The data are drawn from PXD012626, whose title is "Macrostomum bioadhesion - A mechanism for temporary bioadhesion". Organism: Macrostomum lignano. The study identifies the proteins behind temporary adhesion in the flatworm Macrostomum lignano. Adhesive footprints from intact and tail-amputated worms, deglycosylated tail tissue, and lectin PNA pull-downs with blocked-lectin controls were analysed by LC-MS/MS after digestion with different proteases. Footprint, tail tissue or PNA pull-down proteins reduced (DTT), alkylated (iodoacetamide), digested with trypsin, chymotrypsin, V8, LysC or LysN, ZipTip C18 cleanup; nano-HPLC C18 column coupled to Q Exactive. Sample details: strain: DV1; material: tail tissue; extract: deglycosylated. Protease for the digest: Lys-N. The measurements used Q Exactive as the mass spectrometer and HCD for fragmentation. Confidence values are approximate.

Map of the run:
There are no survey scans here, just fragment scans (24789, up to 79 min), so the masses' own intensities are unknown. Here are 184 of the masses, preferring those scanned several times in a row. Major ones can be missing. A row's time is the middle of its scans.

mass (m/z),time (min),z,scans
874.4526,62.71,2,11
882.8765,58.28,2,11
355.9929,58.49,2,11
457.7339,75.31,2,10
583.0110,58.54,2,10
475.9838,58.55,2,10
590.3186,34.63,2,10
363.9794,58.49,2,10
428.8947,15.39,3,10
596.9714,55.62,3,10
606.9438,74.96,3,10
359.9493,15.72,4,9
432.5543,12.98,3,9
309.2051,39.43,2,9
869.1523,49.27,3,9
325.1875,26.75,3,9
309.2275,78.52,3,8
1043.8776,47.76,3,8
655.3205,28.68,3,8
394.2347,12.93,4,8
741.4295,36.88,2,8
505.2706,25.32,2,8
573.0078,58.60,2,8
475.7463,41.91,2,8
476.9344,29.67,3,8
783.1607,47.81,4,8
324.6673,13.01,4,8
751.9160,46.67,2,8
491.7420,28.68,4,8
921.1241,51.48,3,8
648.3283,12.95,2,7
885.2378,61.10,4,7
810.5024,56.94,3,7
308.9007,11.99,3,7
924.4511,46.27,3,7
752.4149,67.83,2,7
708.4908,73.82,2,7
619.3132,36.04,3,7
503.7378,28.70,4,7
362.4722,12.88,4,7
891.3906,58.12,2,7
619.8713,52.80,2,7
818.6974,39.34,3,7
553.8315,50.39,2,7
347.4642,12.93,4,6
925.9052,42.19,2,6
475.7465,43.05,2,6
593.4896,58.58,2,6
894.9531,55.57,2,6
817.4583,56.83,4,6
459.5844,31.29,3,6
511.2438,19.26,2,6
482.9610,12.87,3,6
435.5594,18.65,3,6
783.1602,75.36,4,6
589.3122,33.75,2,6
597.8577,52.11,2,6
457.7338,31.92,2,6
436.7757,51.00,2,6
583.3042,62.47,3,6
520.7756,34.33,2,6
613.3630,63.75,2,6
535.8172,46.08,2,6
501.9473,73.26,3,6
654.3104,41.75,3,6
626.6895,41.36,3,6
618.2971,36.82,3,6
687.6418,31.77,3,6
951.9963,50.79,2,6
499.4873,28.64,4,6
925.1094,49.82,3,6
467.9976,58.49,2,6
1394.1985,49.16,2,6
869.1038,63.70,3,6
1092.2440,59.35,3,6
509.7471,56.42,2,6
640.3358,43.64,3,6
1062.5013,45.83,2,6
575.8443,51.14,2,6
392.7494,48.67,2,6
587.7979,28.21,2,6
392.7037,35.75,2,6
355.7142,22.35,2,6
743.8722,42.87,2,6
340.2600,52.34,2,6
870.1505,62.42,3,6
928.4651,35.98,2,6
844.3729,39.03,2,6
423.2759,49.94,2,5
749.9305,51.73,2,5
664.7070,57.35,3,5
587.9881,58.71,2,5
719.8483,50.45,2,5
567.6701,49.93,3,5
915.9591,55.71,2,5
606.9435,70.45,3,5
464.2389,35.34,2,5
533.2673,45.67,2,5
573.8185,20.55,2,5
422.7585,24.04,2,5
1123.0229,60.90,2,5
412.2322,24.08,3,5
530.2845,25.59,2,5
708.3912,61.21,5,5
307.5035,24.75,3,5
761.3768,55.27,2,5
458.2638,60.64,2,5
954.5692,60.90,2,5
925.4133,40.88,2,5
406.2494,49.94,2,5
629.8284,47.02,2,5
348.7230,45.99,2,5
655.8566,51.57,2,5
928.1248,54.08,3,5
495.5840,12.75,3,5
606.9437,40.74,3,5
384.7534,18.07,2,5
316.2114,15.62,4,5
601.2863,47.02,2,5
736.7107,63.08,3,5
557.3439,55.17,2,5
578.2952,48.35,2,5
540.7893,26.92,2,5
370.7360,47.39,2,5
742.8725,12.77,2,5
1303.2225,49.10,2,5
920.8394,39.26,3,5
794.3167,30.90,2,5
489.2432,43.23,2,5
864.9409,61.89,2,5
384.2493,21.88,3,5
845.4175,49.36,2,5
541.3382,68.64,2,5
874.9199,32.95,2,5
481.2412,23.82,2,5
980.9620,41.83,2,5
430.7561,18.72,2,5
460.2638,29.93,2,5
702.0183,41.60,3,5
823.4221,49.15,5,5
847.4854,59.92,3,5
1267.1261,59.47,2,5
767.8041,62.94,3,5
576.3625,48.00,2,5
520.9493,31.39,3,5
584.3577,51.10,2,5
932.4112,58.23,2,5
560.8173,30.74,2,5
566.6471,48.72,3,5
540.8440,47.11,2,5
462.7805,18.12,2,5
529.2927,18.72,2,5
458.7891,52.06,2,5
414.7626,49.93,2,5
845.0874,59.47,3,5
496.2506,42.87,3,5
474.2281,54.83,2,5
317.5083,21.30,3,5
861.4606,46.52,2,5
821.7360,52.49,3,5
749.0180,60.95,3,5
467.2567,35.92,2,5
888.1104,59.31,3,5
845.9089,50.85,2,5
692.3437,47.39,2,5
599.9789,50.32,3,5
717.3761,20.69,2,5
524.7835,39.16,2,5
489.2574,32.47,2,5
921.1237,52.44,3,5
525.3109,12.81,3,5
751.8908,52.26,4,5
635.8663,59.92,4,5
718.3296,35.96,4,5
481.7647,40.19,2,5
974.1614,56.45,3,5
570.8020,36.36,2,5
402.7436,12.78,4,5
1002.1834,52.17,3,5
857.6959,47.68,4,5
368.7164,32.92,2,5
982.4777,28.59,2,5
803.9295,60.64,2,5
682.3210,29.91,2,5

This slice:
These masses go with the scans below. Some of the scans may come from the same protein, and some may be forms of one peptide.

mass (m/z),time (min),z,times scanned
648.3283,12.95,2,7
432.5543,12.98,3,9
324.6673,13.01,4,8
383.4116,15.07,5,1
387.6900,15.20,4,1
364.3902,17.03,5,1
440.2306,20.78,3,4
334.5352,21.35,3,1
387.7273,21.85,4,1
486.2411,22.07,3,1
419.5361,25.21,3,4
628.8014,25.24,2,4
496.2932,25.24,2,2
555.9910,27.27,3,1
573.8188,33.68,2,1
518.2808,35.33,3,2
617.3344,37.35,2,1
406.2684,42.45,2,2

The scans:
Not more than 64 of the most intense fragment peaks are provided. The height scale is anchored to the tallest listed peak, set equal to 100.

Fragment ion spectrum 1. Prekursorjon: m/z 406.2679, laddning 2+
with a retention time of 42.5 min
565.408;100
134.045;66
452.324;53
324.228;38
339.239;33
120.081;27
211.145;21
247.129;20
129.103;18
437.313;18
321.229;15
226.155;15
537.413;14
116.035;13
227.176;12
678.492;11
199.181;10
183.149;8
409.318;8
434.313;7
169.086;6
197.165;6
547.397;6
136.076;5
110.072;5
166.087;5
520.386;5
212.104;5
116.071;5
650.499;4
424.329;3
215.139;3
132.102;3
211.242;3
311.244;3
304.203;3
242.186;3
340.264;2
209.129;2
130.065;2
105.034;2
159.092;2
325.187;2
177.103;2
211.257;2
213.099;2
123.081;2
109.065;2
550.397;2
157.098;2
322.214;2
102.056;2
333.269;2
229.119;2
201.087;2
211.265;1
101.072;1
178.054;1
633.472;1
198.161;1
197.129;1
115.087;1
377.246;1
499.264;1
Fragment assignments: 565.408 -> b5; 134.045 -> y1; 452.324 -> b4; 324.228 -> PLL internal; 339.239 -> b3; 211.145 -> PL internal; 247.129 -> y2; 437.313 -> PLLL internal; 321.229 -> b3-H2O; 226.155 -> b2; 537.413 -> a5; 116.035 -> y1-H2O; 227.176 -> LL internal; 678.492 -> b6; 199.181 -> LL-CO internal; 183.149 -> PL-CO internal; 434.313 -> b4-H2O; 547.397 -> b5-H2O; 650.499 -> a6; 424.329 -> a4; 311.244 -> a3; 209.129 -> b2-NH3; 550.397 -> PLLLL internal; 322.214 -> b3-NH3; 229.119 -> y2-H2O; 198.161 -> a2
ID: KPLLLLD
Match confidence: 0.95

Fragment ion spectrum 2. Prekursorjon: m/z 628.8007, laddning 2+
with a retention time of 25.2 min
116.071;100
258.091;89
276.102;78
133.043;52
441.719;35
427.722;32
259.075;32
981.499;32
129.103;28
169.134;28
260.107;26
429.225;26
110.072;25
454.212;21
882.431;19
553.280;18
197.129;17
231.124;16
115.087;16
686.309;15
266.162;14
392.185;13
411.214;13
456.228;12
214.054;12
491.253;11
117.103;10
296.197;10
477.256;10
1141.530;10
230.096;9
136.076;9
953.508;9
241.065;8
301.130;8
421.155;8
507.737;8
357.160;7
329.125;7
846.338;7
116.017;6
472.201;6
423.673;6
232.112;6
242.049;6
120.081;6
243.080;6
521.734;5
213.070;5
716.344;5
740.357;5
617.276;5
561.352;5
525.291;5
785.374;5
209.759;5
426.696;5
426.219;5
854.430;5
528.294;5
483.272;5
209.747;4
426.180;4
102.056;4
Fragment assignments: 116.071 -> y1; 258.091 -> y2-H2O; 276.102 -> y2; 133.043 -> immonium C(cam); 441.719 -> b7++; 981.499 -> b8; 429.225 -> b3; 110.072 -> immonium H; 454.212 -> PC[Carbamidomethyl]PV internal; 882.431 -> b7; 553.280 -> PC[Carbamidomethyl]PVV internal; 686.309 -> b5; 266.162 -> b2; 392.185 -> b6++; 411.214 -> b3-H2O; 456.228 -> y4-H2O; 491.253 -> b8++; 296.197 -> PVV internal; 1141.530 -> b9; 136.076 -> immonium Y; 953.508 -> a8; 421.155 -> YPC[Carbamidomethyl] internal; 357.160 -> y3-H2O; 854.430 -> a7
ID: KHYPC[Carbamidomethyl]PVVC[Carbamidomethyl]P
Match confidence: 0.99

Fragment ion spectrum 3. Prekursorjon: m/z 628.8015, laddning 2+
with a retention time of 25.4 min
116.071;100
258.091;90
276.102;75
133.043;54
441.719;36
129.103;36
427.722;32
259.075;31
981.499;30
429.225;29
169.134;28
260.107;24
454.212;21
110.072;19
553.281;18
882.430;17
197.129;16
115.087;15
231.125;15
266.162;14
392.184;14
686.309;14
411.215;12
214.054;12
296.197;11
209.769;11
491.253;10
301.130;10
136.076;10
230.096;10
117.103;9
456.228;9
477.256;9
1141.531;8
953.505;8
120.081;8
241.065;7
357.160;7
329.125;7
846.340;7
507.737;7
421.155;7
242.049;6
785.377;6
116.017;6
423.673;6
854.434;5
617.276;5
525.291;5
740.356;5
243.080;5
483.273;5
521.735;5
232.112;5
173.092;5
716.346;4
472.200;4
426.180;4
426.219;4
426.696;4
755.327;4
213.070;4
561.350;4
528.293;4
The same precursor as scan 2 and at about the same time. The peaks in common include that scan's b6++, b7, b7++, b8, b8++, b9, y1 and y2.
Fragment assignments: 116.071 -> y1; 258.091 -> y2-H2O; 276.102 -> y2; 133.043 -> immonium C(cam); 441.719 -> b7++; 981.499 -> b8; 429.225 -> b3; 454.212 -> PC[Carbamidomethyl]PV internal; 110.072 -> immonium H; 553.281 -> PC[Carbamidomethyl]PVV internal; 882.430 -> b7; 266.162 -> b2; 392.184 -> b6++; 686.309 -> b5; 411.215 -> b3-H2O; 296.197 -> PVV internal; 491.253 -> b8++; 136.076 -> immonium Y; 456.228 -> y4-H2O; 1141.531 -> b9; 953.505 -> a8; 357.160 -> y3-H2O; 421.155 -> YPC[Carbamidomethyl] internal; 854.434 -> a7
ID: KHYPC[Carbamidomethyl]PVVC[Carbamidomethyl]P
Match confidence: 0.99

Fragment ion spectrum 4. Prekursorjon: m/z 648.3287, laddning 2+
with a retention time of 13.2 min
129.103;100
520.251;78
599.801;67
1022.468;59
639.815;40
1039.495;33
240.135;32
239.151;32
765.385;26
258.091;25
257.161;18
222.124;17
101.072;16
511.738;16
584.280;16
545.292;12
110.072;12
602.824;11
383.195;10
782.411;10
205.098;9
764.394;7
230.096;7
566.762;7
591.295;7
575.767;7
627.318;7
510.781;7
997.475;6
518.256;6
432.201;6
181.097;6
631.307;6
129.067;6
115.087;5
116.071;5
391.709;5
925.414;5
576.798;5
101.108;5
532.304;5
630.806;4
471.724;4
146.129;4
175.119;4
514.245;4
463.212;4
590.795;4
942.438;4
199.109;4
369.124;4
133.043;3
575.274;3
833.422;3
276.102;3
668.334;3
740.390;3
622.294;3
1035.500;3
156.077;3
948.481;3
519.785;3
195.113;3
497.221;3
Fragment assignments: 520.251 -> y8++; 1022.468 -> y8-NH3; 639.815 -> prec-NH3++; 1039.495 -> y8; 240.135 -> b2-NH3; 239.151 -> b2-H2O; 765.385 -> y6-NH3; 258.091 -> y2-H2O; 257.161 -> b2; 101.072 -> immonium Q; 511.738 -> y8-NH3++; 584.280 -> y9++; 383.195 -> y6-NH3++; 782.411 -> y6; 575.767 -> y9-NH3++; 510.781 -> b8++; 432.201 -> y3; 116.071 -> y1; 391.709 -> y6++; 925.414 -> y7-NH3; 101.108 -> a1; 471.724 -> y7++; 514.245 -> b4; 463.212 -> y7-NH3++; 590.795 -> b9++; 942.438 -> y7; 133.043 -> immonium C(cam); 276.102 -> y2; 668.334 -> y5-NH3; 195.113 -> PP internal; 497.221 -> b4-NH3
ID: KQPC[Carbamidomethyl]PPRRC[Carbamidomethyl]P
Match confidence: 0.99

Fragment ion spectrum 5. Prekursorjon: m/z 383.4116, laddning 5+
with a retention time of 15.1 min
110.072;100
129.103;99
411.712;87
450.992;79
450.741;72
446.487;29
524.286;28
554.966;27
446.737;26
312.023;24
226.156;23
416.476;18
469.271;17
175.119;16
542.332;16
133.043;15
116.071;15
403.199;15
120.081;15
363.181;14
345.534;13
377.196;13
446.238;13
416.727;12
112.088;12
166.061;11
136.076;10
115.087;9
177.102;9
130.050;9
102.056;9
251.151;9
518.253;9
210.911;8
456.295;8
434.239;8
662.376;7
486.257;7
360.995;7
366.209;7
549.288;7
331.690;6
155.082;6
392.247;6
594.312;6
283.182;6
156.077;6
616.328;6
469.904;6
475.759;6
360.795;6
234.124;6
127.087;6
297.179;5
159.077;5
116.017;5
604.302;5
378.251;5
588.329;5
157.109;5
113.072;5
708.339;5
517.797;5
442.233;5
Fragment assignments: 110.072 -> immonium H; 411.712 -> y6++; 524.286 -> y8++; 554.966 -> y13+++; 175.119 -> y1; 133.043 -> immonium C(cam); 363.181 -> y5++; 112.088 -> immonium R-NH3; 251.151 -> b2; 456.295 -> SRVL internal; 360.995 -> y14^5 M+1; 475.759 -> y7++; 360.795 -> y14^5; 297.179 -> b5++; 604.302 -> y9++; 157.109 -> y1-H2O; 708.339 -> y5-NH3
ID: IHSRVLC[Carbamidomethyl]PKPPHRC[Carbamidomethyl]R
Match confidence: 0.99

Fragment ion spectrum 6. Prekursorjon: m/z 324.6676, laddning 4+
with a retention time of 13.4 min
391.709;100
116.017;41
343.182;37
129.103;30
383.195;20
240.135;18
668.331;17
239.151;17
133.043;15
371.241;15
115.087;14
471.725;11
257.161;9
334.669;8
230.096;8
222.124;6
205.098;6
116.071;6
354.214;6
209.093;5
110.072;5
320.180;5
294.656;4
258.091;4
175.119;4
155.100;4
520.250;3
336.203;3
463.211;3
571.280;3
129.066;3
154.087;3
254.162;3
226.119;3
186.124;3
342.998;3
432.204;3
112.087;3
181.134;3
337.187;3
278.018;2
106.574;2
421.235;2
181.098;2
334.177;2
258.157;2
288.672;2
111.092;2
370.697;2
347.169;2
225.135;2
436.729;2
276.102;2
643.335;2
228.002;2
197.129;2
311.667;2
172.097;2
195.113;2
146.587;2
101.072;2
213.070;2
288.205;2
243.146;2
The same neutral mass as scan 4, at another charge and at about the same time. The peaks in common include that scan's b2, y1, y2, y3, y6++, y7++ and y8++.
Fragment assignments: 391.709 -> y6++; 343.182 -> y5++; 383.195 -> y6-NH3++; 240.135 -> b2-NH3; 668.331 -> y5-NH3; 239.151 -> b2-H2O; 133.043 -> immonium C(cam); 471.725 -> y7++; 257.161 -> b2; 334.669 -> y5-NH3++; 116.071 -> y1; 354.214 -> b3; 294.656 -> y4++; 258.091 -> y2-H2O; 520.250 -> y8++; 336.203 -> b3-H2O; 463.211 -> y7-NH3++; 571.280 -> y4-NH3; 254.162 -> PR internal; 226.119 -> QP internal; 432.204 -> y3; 112.087 -> immonium R-NH3; 337.187 -> b3-NH3; 347.169 -> y8+++; 276.102 -> y2; 195.113 -> PP internal; 101.072 -> immonium Q
ID: KQPC[Carbamidomethyl]PPRRC[Carbamidomethyl]P
Match confidence: 0.99

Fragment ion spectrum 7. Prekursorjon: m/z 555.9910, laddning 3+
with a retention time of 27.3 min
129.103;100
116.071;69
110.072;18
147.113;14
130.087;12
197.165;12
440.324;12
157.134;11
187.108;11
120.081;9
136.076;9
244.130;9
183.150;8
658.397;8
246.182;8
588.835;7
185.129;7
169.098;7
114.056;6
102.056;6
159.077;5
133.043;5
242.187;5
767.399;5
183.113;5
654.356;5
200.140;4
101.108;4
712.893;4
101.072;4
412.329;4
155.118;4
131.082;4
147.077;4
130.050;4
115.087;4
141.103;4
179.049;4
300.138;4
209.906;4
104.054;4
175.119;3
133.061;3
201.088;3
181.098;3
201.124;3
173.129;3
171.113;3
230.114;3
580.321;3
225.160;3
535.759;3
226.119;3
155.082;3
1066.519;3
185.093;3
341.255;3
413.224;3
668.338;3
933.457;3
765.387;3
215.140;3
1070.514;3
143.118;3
Fragment assignments: 129.103 -> y1-H2O; 110.072 -> immonium H; 147.113 -> y1; 130.087 -> y1-NH3; 658.397 -> y6; 246.182 -> y2; 588.835 -> b10++; 133.043 -> immonium C(cam); 242.187 -> b2; 654.356 -> b11++; 101.108 -> a1; 712.893 -> y12++; 300.138 -> PAM internal; 104.054 -> immonium M; 580.321 -> b10-NH3++; 225.160 -> b2-NH3; 535.759 -> y9++; 341.255 -> y3-H2O; 413.224 -> PAMI internal; 933.457 -> y8; 1070.514 -> y9
ID: KIIKIHC[Carbamidomethyl]DPAMIVK
Match confidence: 0.99

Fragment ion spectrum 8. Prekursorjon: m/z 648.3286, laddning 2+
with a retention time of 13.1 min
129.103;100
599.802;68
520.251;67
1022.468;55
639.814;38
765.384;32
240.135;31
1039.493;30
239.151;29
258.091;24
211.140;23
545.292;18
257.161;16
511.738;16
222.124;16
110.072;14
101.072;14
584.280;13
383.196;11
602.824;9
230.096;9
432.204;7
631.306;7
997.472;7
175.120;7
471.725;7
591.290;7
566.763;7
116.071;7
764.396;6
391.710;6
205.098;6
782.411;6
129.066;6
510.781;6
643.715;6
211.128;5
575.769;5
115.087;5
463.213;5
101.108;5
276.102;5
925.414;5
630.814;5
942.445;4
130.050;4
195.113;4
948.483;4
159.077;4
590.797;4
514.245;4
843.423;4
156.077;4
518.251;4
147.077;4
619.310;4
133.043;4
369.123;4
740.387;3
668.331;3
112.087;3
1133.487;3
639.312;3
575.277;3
The same precursor as scan 4 and at about the same time. The peaks in common include that scan's y3, y6, y6++, y7, y7++, y8, y8++ and y9++.
Fragment assignments: 520.251 -> y8++; 1022.468 -> y8-NH3; 639.814 -> prec-NH3++; 765.384 -> y6-NH3; 240.135 -> b2-NH3; 1039.493 -> y8; 239.151 -> b2-H2O; 258.091 -> y2-H2O; 257.161 -> b2; 511.738 -> y8-NH3++; 101.072 -> immonium Q; 584.280 -> y9++; 383.196 -> y6-NH3++; 432.204 -> y3; 471.725 -> y7++; 116.071 -> y1; 764.396 -> PC[Carbamidomethyl]PPRR internal; 391.710 -> y6++; 782.411 -> y6; 510.781 -> b8++; 575.769 -> y9-NH3++; 463.213 -> y7-NH3++; 101.108 -> a1; 276.102 -> y2; 925.414 -> y7-NH3; 942.445 -> y7; 195.113 -> PP internal; 590.797 -> b9++; 514.245 -> b4; 133.043 -> immonium C(cam); 668.331 -> y5-NH3; 112.087 -> immonium R-NH3
ID: KQPC[Carbamidomethyl]PPRRC[Carbamidomethyl]P
Match confidence: 0.99

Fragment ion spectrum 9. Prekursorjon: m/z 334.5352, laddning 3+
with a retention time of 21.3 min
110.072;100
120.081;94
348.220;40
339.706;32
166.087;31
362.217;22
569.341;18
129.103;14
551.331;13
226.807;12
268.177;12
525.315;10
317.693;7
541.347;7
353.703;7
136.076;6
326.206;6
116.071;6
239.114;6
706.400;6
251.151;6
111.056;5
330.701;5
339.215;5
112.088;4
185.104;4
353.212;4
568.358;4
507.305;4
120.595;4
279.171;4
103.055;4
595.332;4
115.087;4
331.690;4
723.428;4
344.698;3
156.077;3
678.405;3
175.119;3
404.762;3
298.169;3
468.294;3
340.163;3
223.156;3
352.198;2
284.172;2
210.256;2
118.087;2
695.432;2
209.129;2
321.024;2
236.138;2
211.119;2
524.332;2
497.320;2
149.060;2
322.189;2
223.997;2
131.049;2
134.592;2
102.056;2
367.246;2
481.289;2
Fragment assignments: 110.072 -> immonium H; 120.081 -> immonium F; 166.087 -> y1; 362.217 -> b6++; 569.341 -> b5-NH3; 268.177 -> b2-NH3; 353.703 -> b6-NH3++; 239.114 -> TH internal; 706.400 -> b6-NH3; 251.151 -> HI internal; 112.088 -> immonium R-NH3; 353.212 -> b6-H2O++; 568.358 -> b5-H2O; 279.171 -> y2; 723.428 -> b6; 468.294 -> b4-NH3; 340.163 -> TTH internal; 223.156 -> HI-CO internal; 352.198 -> THI internal; 695.432 -> a6; 211.119 -> TH-CO internal; 134.592 -> b2-NH3++; 367.246 -> b3-NH3
ID: KRVTTHIF
Match confidence: 0.60
Not ruled out: other, probability 0.40

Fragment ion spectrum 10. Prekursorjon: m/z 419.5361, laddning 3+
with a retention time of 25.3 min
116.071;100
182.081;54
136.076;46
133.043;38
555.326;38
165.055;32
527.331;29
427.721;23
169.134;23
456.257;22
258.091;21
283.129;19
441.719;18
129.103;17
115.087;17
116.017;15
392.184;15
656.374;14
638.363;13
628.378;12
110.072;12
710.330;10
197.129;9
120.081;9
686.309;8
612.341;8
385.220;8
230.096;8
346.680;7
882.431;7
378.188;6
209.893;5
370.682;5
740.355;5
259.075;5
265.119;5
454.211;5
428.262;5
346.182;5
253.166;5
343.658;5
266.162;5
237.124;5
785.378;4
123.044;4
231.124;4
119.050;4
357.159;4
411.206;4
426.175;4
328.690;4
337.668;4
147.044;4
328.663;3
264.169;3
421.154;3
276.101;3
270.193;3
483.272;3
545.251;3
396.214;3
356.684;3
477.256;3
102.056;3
Same neutral mass as scan 2, at another charge and at about the same time. Shared peaks include that scan's b2, b5, b6++, b7, b7++, y1 and y2.
Fragment assignments: 116.071 -> y1; 136.076 -> immonium Y; 133.043 -> immonium C(cam); 258.091 -> y2-H2O; 441.719 -> b7++; 392.184 -> b6++; 110.072 -> immonium H; 686.309 -> b5; 882.431 -> b7; 454.211 -> PC[Carbamidomethyl]PV internal; 343.658 -> b5++; 266.162 -> b2; 357.159 -> y3-H2O; 421.154 -> YPC[Carbamidomethyl] internal; 276.101 -> y2
ID: KHYPC[Carbamidomethyl]PVVC[Carbamidomethyl]P
Match confidence: 0.99

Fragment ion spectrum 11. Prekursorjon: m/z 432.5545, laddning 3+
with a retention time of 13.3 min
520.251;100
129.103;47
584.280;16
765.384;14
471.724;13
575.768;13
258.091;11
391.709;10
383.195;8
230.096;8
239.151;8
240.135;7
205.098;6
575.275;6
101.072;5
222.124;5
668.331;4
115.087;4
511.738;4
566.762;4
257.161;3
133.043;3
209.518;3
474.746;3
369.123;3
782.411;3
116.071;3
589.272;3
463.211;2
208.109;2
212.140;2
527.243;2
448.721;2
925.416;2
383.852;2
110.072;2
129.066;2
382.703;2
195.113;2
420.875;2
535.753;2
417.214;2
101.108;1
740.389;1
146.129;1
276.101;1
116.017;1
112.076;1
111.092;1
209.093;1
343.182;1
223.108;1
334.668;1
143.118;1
The same neutral mass as scan 6, at another charge and at about the same time. Shared peaks include scan 6's b2, y1, y2, y5++, y6++, y7++ and y8++.
Fragment assignments: 520.251 -> y8++; 584.280 -> y9++; 765.384 -> y6-NH3; 471.724 -> y7++; 575.768 -> y9-NH3++; 258.091 -> y2-H2O; 391.709 -> y6++; 383.195 -> y6-NH3++; 239.151 -> b2-H2O; 240.135 -> b2-NH3; 101.072 -> immonium Q; 668.331 -> y5-NH3; 511.738 -> y8-NH3++; 257.161 -> b2; 133.043 -> immonium C(cam); 782.411 -> y6; 116.071 -> y1; 463.211 -> y7-NH3++; 925.416 -> y7-NH3; 195.113 -> PP internal; 101.108 -> a1; 276.101 -> y2; 343.182 -> y5++; 334.668 -> y5-NH3++
ID: KQPC[Carbamidomethyl]PPRRC[Carbamidomethyl]P
Match confidence: 0.99

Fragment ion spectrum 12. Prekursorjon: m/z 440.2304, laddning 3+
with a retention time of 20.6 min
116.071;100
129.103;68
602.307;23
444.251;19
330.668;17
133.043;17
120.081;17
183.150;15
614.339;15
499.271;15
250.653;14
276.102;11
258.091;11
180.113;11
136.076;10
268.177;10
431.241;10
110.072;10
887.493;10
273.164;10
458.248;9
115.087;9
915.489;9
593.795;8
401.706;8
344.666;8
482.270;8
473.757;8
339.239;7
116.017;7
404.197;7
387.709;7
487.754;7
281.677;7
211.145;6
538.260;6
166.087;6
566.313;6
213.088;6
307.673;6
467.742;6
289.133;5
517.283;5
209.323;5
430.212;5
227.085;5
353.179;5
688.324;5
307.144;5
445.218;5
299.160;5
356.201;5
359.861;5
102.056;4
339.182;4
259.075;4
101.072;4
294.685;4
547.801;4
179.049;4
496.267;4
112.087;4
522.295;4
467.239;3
Fragment assignments: 116.071 -> y1; 602.307 -> b9++; 133.043 -> immonium C(cam); 183.150 -> PI-CO internal; 614.339 -> y5; 499.271 -> y4-H2O; 276.102 -> y2; 258.091 -> y2-H2O; 136.076 -> immonium Y; 268.177 -> b2-NH3; 431.241 -> b3-NH3; 887.493 -> a7; 273.164 -> b4++; 458.248 -> b7++; 915.489 -> b7; 593.795 -> b9-NH3++; 401.706 -> b6++; 344.666 -> b5-NH3++; 339.239 -> PIK internal; 404.197 -> y3; 211.145 -> PI internal; 307.673 -> y5++; 289.133 -> KC[Carbamidomethyl] internal; 517.283 -> y4; 353.179 -> b5++; 688.324 -> b5-NH3; 299.160 -> y5-NH3++; 112.087 -> immonium R-NH3; 522.295 -> b8++
ID: KRYPC[Carbamidomethyl]PIKC[Carbamidomethyl]P
Match confidence: 0.99

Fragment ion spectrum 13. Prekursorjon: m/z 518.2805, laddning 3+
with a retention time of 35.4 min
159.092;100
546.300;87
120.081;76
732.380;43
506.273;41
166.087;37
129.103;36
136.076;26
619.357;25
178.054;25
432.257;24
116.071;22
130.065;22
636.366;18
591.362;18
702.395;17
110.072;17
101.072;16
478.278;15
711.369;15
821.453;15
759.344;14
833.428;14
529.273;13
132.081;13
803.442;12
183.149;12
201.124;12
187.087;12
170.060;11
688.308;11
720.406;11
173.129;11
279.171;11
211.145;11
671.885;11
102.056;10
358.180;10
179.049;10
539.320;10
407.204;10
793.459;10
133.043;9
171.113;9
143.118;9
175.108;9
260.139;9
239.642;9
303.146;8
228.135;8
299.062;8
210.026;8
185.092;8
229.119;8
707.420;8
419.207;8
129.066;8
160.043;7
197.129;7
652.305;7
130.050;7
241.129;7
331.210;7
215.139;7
Fragment assignments: 159.092 -> immonium W; 546.300 -> y5; 732.380 -> y6; 506.273 -> b4; 136.076 -> immonium Y; 619.357 -> b5; 432.257 -> y4; 591.362 -> a5; 702.395 -> b6-H2O; 478.278 -> a4; 821.453 -> b7; 833.428 -> y7; 529.273 -> y5-NH3; 803.442 -> b7-H2O; 720.406 -> b6; 358.180 -> y6-NH3++; 407.204 -> b3; 793.459 -> a7; 175.108 -> y2; 303.146 -> b2-NH3; 197.129 -> IT-H2O internal; 331.210 -> y3; 215.139 -> IT internal
ID: YRSVITTWNTRVG
Match confidence: 0.99

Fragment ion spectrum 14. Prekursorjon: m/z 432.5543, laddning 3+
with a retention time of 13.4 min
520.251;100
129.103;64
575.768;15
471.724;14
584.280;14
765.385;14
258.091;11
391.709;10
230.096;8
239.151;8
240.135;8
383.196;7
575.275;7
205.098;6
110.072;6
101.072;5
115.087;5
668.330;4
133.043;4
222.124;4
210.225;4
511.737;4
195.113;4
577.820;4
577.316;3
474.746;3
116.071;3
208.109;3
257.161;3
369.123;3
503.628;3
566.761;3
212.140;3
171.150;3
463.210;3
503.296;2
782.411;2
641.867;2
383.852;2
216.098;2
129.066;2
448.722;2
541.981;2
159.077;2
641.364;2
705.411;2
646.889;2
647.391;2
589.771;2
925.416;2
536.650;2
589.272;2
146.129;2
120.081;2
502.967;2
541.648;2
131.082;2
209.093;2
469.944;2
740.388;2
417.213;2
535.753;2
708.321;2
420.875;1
The same neutral mass as scan 6, in a different charge state and at about the same time. Shared peaks include scan 6's b2, y1, y6++, y7++ and y8++.
Fragment assignments: 520.251 -> y8++; 575.768 -> y9-NH3++; 471.724 -> y7++; 584.280 -> y9++; 765.385 -> y6-NH3; 258.091 -> y2-H2O; 391.709 -> y6++; 239.151 -> b2-H2O; 240.135 -> b2-NH3; 383.196 -> y6-NH3++; 101.072 -> immonium Q; 668.330 -> y5-NH3; 133.043 -> immonium C(cam); 511.737 -> y8-NH3++; 195.113 -> PP internal; 116.071 -> y1; 257.161 -> b2; 463.210 -> y7-NH3++; 782.411 -> y6; 925.416 -> y7-NH3
ID: KQPC[Carbamidomethyl]PPRRC[Carbamidomethyl]P
Match confidence: 0.99

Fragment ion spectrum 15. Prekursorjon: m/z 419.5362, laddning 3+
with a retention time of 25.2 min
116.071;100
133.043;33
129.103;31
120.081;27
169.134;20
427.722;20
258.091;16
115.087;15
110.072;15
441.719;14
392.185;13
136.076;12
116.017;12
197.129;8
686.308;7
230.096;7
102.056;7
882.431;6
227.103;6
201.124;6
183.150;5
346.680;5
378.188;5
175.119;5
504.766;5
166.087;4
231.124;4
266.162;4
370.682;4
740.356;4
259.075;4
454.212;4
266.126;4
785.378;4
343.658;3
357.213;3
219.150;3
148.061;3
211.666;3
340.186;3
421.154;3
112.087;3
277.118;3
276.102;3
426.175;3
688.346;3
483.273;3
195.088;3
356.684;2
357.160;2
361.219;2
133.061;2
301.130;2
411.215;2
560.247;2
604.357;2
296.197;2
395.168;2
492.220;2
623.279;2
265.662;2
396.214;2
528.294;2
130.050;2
The same neutral mass as scan 2, in a different charge state and at about the same time. The peaks in common include scan 2's b2, b5, b6++, b7, b7++, y1 and y2.
Fragment assignments: 116.071 -> y1; 133.043 -> immonium C(cam); 258.091 -> y2-H2O; 110.072 -> immonium H; 441.719 -> b7++; 392.185 -> b6++; 136.076 -> immonium Y; 686.308 -> b5; 882.431 -> b7; 266.162 -> b2; 454.212 -> PC[Carbamidomethyl]PV internal; 343.658 -> b5++; 421.154 -> YPC[Carbamidomethyl] internal; 276.102 -> y2; 357.160 -> y3-H2O; 411.215 -> b3-H2O; 296.197 -> PVV internal
ID: KHYPC[Carbamidomethyl]PVVC[Carbamidomethyl]P
Match confidence: 0.99

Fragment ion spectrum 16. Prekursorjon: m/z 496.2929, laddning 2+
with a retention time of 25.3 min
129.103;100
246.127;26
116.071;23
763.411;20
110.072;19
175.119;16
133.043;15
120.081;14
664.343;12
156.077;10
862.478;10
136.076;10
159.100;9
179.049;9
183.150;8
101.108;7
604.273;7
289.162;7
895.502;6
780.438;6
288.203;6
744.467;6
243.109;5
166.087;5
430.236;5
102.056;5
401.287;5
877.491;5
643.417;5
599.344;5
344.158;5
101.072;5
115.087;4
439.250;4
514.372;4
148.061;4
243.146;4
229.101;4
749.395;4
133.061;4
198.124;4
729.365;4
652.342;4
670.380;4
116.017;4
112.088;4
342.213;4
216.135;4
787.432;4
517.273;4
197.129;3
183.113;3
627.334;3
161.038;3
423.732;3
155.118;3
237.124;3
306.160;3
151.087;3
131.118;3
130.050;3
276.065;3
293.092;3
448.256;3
Fragment assignments: 763.411 -> y7; 120.081 -> immonium F; 664.343 -> y6; 862.478 -> y8; 101.108 -> a1; 289.162 -> y3; 133.061 -> y2; 112.088 -> immonium R-NH3; 517.273 -> y5
ID: KVVFIDRGG selected as M+1
Match confidence: 0.90

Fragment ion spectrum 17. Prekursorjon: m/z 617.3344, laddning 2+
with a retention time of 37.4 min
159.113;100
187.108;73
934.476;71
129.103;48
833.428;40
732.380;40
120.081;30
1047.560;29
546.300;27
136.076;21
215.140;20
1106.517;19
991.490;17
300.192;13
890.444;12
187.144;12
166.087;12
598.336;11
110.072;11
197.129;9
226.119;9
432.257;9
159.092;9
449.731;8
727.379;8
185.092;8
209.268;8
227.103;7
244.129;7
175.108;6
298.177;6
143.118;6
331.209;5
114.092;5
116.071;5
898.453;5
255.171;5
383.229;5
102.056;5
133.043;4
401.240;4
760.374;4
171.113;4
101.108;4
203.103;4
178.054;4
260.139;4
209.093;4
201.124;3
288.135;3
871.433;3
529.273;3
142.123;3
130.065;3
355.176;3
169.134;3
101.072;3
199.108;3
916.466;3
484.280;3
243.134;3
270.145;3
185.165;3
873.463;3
Against scan 13, the neutral mass is about 319.17 Da lighter. Recurring here: that scan's y2, y3, y4, y5, y6 and y7. Shifted by that mass: scan 13's b4 to 187.108 (b2 here), b5 to 300.192 (b3 here), b6 to 401.240 (b4 here).
Fragment assignments: 159.113 -> a2; 187.108 -> b2; 934.476 -> y8; 833.428 -> y7; 732.380 -> y6; 1047.560 -> y9; 546.300 -> y5; 215.140 -> IT internal; 300.192 -> b3; 187.144 -> IT-CO internal; 197.129 -> IT-H2O internal; 432.257 -> y4; 159.092 -> immonium W; 185.092 -> TT-H2O internal; 175.108 -> y2; 331.209 -> y3; 383.229 -> b4-H2O; 401.240 -> b4; 203.103 -> TT internal; 260.139 -> TW-CO internal; 288.135 -> TW internal; 529.273 -> y5-NH3; 916.466 -> y8-H2O; 484.280 -> b5-H2O
ID: SVITTWNTRVG
Match confidence: 0.99

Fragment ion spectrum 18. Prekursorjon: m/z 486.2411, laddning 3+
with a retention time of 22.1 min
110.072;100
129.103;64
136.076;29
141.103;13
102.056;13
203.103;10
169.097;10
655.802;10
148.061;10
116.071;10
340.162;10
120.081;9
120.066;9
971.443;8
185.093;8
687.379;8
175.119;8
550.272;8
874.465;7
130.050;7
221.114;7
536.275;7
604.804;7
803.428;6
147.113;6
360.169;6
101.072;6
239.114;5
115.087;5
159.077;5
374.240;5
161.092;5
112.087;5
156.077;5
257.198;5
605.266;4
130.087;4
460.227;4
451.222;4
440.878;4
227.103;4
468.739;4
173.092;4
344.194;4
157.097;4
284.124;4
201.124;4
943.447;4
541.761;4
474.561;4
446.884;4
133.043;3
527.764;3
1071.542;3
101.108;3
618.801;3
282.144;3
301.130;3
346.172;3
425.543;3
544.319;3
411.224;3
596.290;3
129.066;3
Fragment assignments: 110.072 -> immonium H; 136.076 -> immonium Y; 102.056 -> y1-H2O; 203.103 -> y2-H2O; 655.802 -> y10-H2O++; 340.162 -> y3-H2O; 120.066 -> y1; 550.272 -> b8++; 221.114 -> y2; 360.169 -> b5-NH3++; 101.072 -> immonium Q; 239.114 -> HT internal; 112.087 -> immonium R-NH3; 460.227 -> b7-NH3++; 468.739 -> b7++; 201.124 -> LS internal; 541.761 -> b8-NH3++; 133.043 -> immonium C(cam); 101.108 -> a1; 618.801 -> b9++; 301.130 -> YH internal
ID: KC[Carbamidomethyl]RYQLSYHTT
Match confidence: 0.80
Not ruled out: other, probability 0.20

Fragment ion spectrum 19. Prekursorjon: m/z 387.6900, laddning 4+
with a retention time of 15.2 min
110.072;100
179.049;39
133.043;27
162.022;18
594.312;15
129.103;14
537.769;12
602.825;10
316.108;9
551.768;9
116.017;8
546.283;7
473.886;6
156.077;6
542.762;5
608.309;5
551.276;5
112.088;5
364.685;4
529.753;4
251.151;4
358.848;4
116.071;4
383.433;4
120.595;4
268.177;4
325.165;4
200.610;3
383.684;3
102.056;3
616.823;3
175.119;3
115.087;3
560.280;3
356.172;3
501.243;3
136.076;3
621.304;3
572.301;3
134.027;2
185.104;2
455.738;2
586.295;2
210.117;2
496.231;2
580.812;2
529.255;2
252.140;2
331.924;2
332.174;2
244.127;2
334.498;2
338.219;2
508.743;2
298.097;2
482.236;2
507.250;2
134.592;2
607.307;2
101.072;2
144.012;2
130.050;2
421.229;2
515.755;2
Fragment assignments: 110.072 -> immonium H; 179.049 -> y1; 133.043 -> immonium C(cam); 316.108 -> y2; 551.768 -> b9-NH3++; 473.886 -> y11+++; 608.309 -> b10-NH3++; 551.276 -> b9-H2O++; 112.088 -> immonium R-NH3; 364.685 -> b6-NH3++; 251.151 -> LH internal; 383.433 -> prec-NH3++++; 268.177 -> b2-NH3; 383.684 -> prec-NH3++++ M+1; 616.823 -> b10++; 560.280 -> b9++; 501.243 -> b8-NH3++; 508.743 -> y8++; 298.097 -> y2-H2O; 134.592 -> b2-NH3++; 421.229 -> b7-NH3++
ID: KRC[Carbamidomethyl]SGRIC[Carbamidomethyl]TLHC[Carbamidomethyl]
Match confidence: 0.90

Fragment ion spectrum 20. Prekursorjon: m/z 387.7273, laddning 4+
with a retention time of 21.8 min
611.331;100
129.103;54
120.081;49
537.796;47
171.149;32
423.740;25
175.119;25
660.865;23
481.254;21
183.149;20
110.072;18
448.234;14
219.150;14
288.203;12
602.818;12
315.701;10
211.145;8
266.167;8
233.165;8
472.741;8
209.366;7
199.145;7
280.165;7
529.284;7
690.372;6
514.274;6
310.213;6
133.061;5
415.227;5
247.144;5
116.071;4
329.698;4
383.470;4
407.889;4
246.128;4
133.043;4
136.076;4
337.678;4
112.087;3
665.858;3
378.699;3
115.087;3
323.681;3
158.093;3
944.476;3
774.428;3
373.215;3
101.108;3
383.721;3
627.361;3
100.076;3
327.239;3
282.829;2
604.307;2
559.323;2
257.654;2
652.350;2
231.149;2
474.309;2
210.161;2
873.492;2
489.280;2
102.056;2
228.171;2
Fragment assignments: 611.331 -> y10++; 120.081 -> immonium F; 537.796 -> y9++; 171.149 -> VV-CO internal; 423.740 -> y7++; 175.119 -> y1; 660.865 -> y11++; 481.254 -> y8++; 448.234 -> y3; 219.150 -> VF-CO internal; 288.203 -> y2; 602.818 -> y10-NH3++; 211.145 -> b2-NH3; 472.741 -> y8-NH3++; 199.145 -> VV internal; 529.284 -> y9-NH3++; 690.372 -> y6; 310.213 -> b3-NH3; 415.227 -> y7-NH3++; 247.144 -> VF internal; 383.470 -> prec-NH3++++; 407.889 -> y10+++; 133.043 -> immonium C(cam); 112.087 -> immonium R-NH3; 158.093 -> y1-NH3; 944.476 -> y8-NH3; 101.108 -> a1; 383.721 -> prec-NH3++++ M+1; 327.239 -> b3; 282.829 -> y7+++; 652.350 -> y11-NH3++; 474.309 -> b4; 210.161 -> b2-H2O; 228.171 -> b2
ID: KVVFIDRGGKC[Carbamidomethyl]IR
Match confidence: 0.98

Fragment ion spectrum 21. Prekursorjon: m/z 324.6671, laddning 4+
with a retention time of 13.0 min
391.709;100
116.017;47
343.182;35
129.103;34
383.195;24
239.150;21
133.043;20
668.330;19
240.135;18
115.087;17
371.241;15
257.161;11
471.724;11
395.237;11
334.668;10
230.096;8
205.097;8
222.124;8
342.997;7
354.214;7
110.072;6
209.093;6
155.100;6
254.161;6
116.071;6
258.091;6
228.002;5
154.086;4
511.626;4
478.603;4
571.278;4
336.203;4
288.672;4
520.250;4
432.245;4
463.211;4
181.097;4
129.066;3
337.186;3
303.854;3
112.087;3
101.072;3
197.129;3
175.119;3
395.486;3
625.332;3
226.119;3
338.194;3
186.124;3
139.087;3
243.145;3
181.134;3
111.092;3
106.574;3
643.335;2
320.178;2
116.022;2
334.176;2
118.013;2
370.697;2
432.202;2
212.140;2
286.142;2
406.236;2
The same neutral mass as scan 14, at another charge and at about the same time. Recurring here: scan 14's b2, y1, y6++, y7++ and y8++.
Fragment assignments: 391.709 -> y6++; 343.182 -> y5++; 383.195 -> y6-NH3++; 239.150 -> b2-H2O; 133.043 -> immonium C(cam); 668.330 -> y5-NH3; 240.135 -> b2-NH3; 257.161 -> b2; 471.724 -> y7++; 334.668 -> y5-NH3++; 354.214 -> b3; 254.161 -> PR internal; 116.071 -> y1; 258.091 -> y2-H2O; 571.278 -> y4-NH3; 336.203 -> b3-H2O; 520.250 -> y8++; 463.211 -> y7-NH3++; 337.186 -> b3-NH3; 112.087 -> immonium R-NH3; 101.072 -> immonium Q; 226.119 -> QP internal; 432.202 -> y3; 286.142 -> y4-NH3++
ID: KQPC[Carbamidomethyl]PPRRC[Carbamidomethyl]P
Match confidence: 0.99

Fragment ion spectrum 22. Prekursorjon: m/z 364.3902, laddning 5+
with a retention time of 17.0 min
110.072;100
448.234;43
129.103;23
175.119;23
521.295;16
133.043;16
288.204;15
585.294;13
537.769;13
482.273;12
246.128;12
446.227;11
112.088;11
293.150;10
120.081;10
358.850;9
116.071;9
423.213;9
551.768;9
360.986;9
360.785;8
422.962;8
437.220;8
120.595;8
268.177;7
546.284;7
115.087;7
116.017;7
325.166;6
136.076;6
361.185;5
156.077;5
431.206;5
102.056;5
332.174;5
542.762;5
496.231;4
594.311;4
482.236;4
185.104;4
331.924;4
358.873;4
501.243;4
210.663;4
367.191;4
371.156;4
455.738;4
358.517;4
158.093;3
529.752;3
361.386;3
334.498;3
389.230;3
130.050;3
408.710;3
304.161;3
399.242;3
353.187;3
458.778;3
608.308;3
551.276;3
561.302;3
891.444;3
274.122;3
Fragment assignments: 110.072 -> immonium H; 448.234 -> y3; 175.119 -> y1; 133.043 -> immonium C(cam); 288.204 -> y2; 585.294 -> y4; 246.128 -> IC[Carbamidomethyl]-CO internal; 112.088 -> immonium R-NH3; 293.150 -> y4++; 551.768 -> b9-NH3++; 360.986 -> prec-NH3^5 M+1; 360.785 -> prec-NH3^5; 268.177 -> b2-NH3; 361.185 -> prec-NH3^5 M+2; 431.206 -> y3-NH3; 501.243 -> b8-NH3++; 158.093 -> y1-NH3; 361.386 -> prec-NH3^5 M+3; 608.308 -> b10-NH3++; 551.276 -> b9-H2O++; 274.122 -> IC[Carbamidomethyl] internal
ID: KRC[Carbamidomethyl]SGRIC[Carbamidomethyl]TLHC[Carbamidomethyl]IR selected as M+1
Match confidence: 0.90

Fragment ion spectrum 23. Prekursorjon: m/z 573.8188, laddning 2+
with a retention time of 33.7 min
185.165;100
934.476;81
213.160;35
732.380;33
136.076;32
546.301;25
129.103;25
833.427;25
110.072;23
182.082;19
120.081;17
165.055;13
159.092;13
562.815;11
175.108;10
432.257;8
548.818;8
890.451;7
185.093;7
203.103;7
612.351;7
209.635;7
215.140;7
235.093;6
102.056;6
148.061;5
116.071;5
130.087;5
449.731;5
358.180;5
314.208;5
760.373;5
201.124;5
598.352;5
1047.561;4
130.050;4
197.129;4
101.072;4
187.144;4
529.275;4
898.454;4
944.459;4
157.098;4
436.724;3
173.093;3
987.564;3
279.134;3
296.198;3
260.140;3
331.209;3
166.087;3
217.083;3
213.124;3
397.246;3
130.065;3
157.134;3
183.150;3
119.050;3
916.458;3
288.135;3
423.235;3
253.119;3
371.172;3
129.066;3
Against scan 17, the neutral mass is about 87.03 Da lighter. The peaks in common include scan 17's y2, y3, y4, y5, y6, y7, y8 and y9. Shifted by that mass: that scan's b3 to 213.160 (b2 here), b4 to 314.208 (b3 here).
Fragment assignments: 185.165 -> a2; 934.476 -> y8; 213.160 -> b2; 732.380 -> y6; 546.301 -> y5; 833.427 -> y7; 159.092 -> immonium W; 175.108 -> y2; 432.257 -> y4; 185.093 -> TT-H2O internal; 203.103 -> TT internal; 215.140 -> IT internal; 358.180 -> y6-NH3++; 314.208 -> b3; 1047.561 -> y9; 197.129 -> IT-H2O internal; 187.144 -> IT-CO internal; 529.275 -> y5-NH3; 157.098 -> y2-H2O; 296.198 -> b3-H2O; 260.140 -> TW-CO internal; 331.209 -> y3; 397.246 -> b4-H2O; 916.458 -> y8-H2O; 288.135 -> TW internal
ID: VITTWNTRVG
Match confidence: 0.99

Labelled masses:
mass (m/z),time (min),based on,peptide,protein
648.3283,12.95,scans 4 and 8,KQPC[Carbamidomethyl]PPRRC[Carbamidomethyl]P,VWFA domain-containing protein (A0A1I8JFZ9)
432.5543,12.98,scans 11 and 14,KQPC[Carbamidomethyl]PPRRC[Carbamidomethyl]P,VWFA domain-containing protein (A0A1I8JFZ9)
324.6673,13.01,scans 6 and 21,KQPC[Carbamidomethyl]PPRRC[Carbamidomethyl]P,VWFA domain-containing protein (A0A1I8JFZ9)
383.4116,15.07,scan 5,IHSRVLC[Carbamidomethyl]PKPPHRC[Carbamidomethyl]R,VWFA domain-containing protein (A0A1I8JFZ9)
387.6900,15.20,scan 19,KRC[Carbamidomethyl]SGRIC[Carbamidomethyl]TLHC[Carbamidomethyl],VWFA domain-containing protein (A0A1I8JFZ9)
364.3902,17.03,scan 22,KRC[Carbamidomethyl]SGRIC[Carbamidomethyl]TLHC[Carbamidomethyl]IR selected as M+1,VWFA domain-containing protein (A0A1I8JFZ9)
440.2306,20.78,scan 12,KRYPC[Carbamidomethyl]PIKC[Carbamidomethyl]P,VWFA domain-containing protein (A0A1I8JFZ9)
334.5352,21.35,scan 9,KRVTTHIF (uncertain),"VWFA domain-containing protein (A0A1I8JFZ9), if the peptide is right"
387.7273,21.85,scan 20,KVVFIDRGGKC[Carbamidomethyl]IR,VWFA domain-containing protein (A0A1I8JFZ9)
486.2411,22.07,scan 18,KC[Carbamidomethyl]RYQLSYHTT (uncertain),"VWFA domain-containing protein (A0A1I8JFZ9), if the peptide is right"
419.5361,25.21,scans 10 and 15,KHYPC[Carbamidomethyl]PVVC[Carbamidomethyl]P,VWFA domain-containing protein (A0A1I8JFZ9)
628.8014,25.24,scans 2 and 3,KHYPC[Carbamidomethyl]PVVC[Carbamidomethyl]P,VWFA domain-containing protein (A0A1I8JFZ9)
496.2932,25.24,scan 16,KVVFIDRGG selected as M+1,VWFA domain-containing protein (A0A1I8JFZ9)
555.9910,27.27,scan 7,KIIKIHC[Carbamidomethyl]DPAMIVK,VWFA domain-containing protein (A0A1I8JFZ9)
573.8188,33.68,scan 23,VITTWNTRVG,VWFA domain-containing protein (A0A1I8JFZ9)
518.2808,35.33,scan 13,YRSVITTWNTRVG,VWFA domain-containing protein (A0A1I8JFZ9)
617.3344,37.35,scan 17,SVITTWNTRVG,VWFA domain-containing protein (A0A1I8JFZ9)
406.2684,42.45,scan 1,KPLLLLD,VWFA domain-containing protein (A0A1I8JFZ9)

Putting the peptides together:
- Scans 1, 2, 3, 4, 5, 6, 7, 8, 10, 11, 12, 13, 14, 15, 16, 17, 19, 20, 21, 22 and 23: 13 peptides of VWFA domain-containing protein (A0A1I8JFZ9). These scans cover residues 1103-1115, 1125-1134, 1163-1176, 1179-1193, 1356-1362, 1374-1386, 1396-1409, 1442-1451 and 1546-1555 of its 5061 residues. Scans 9 and 18 may belong here too.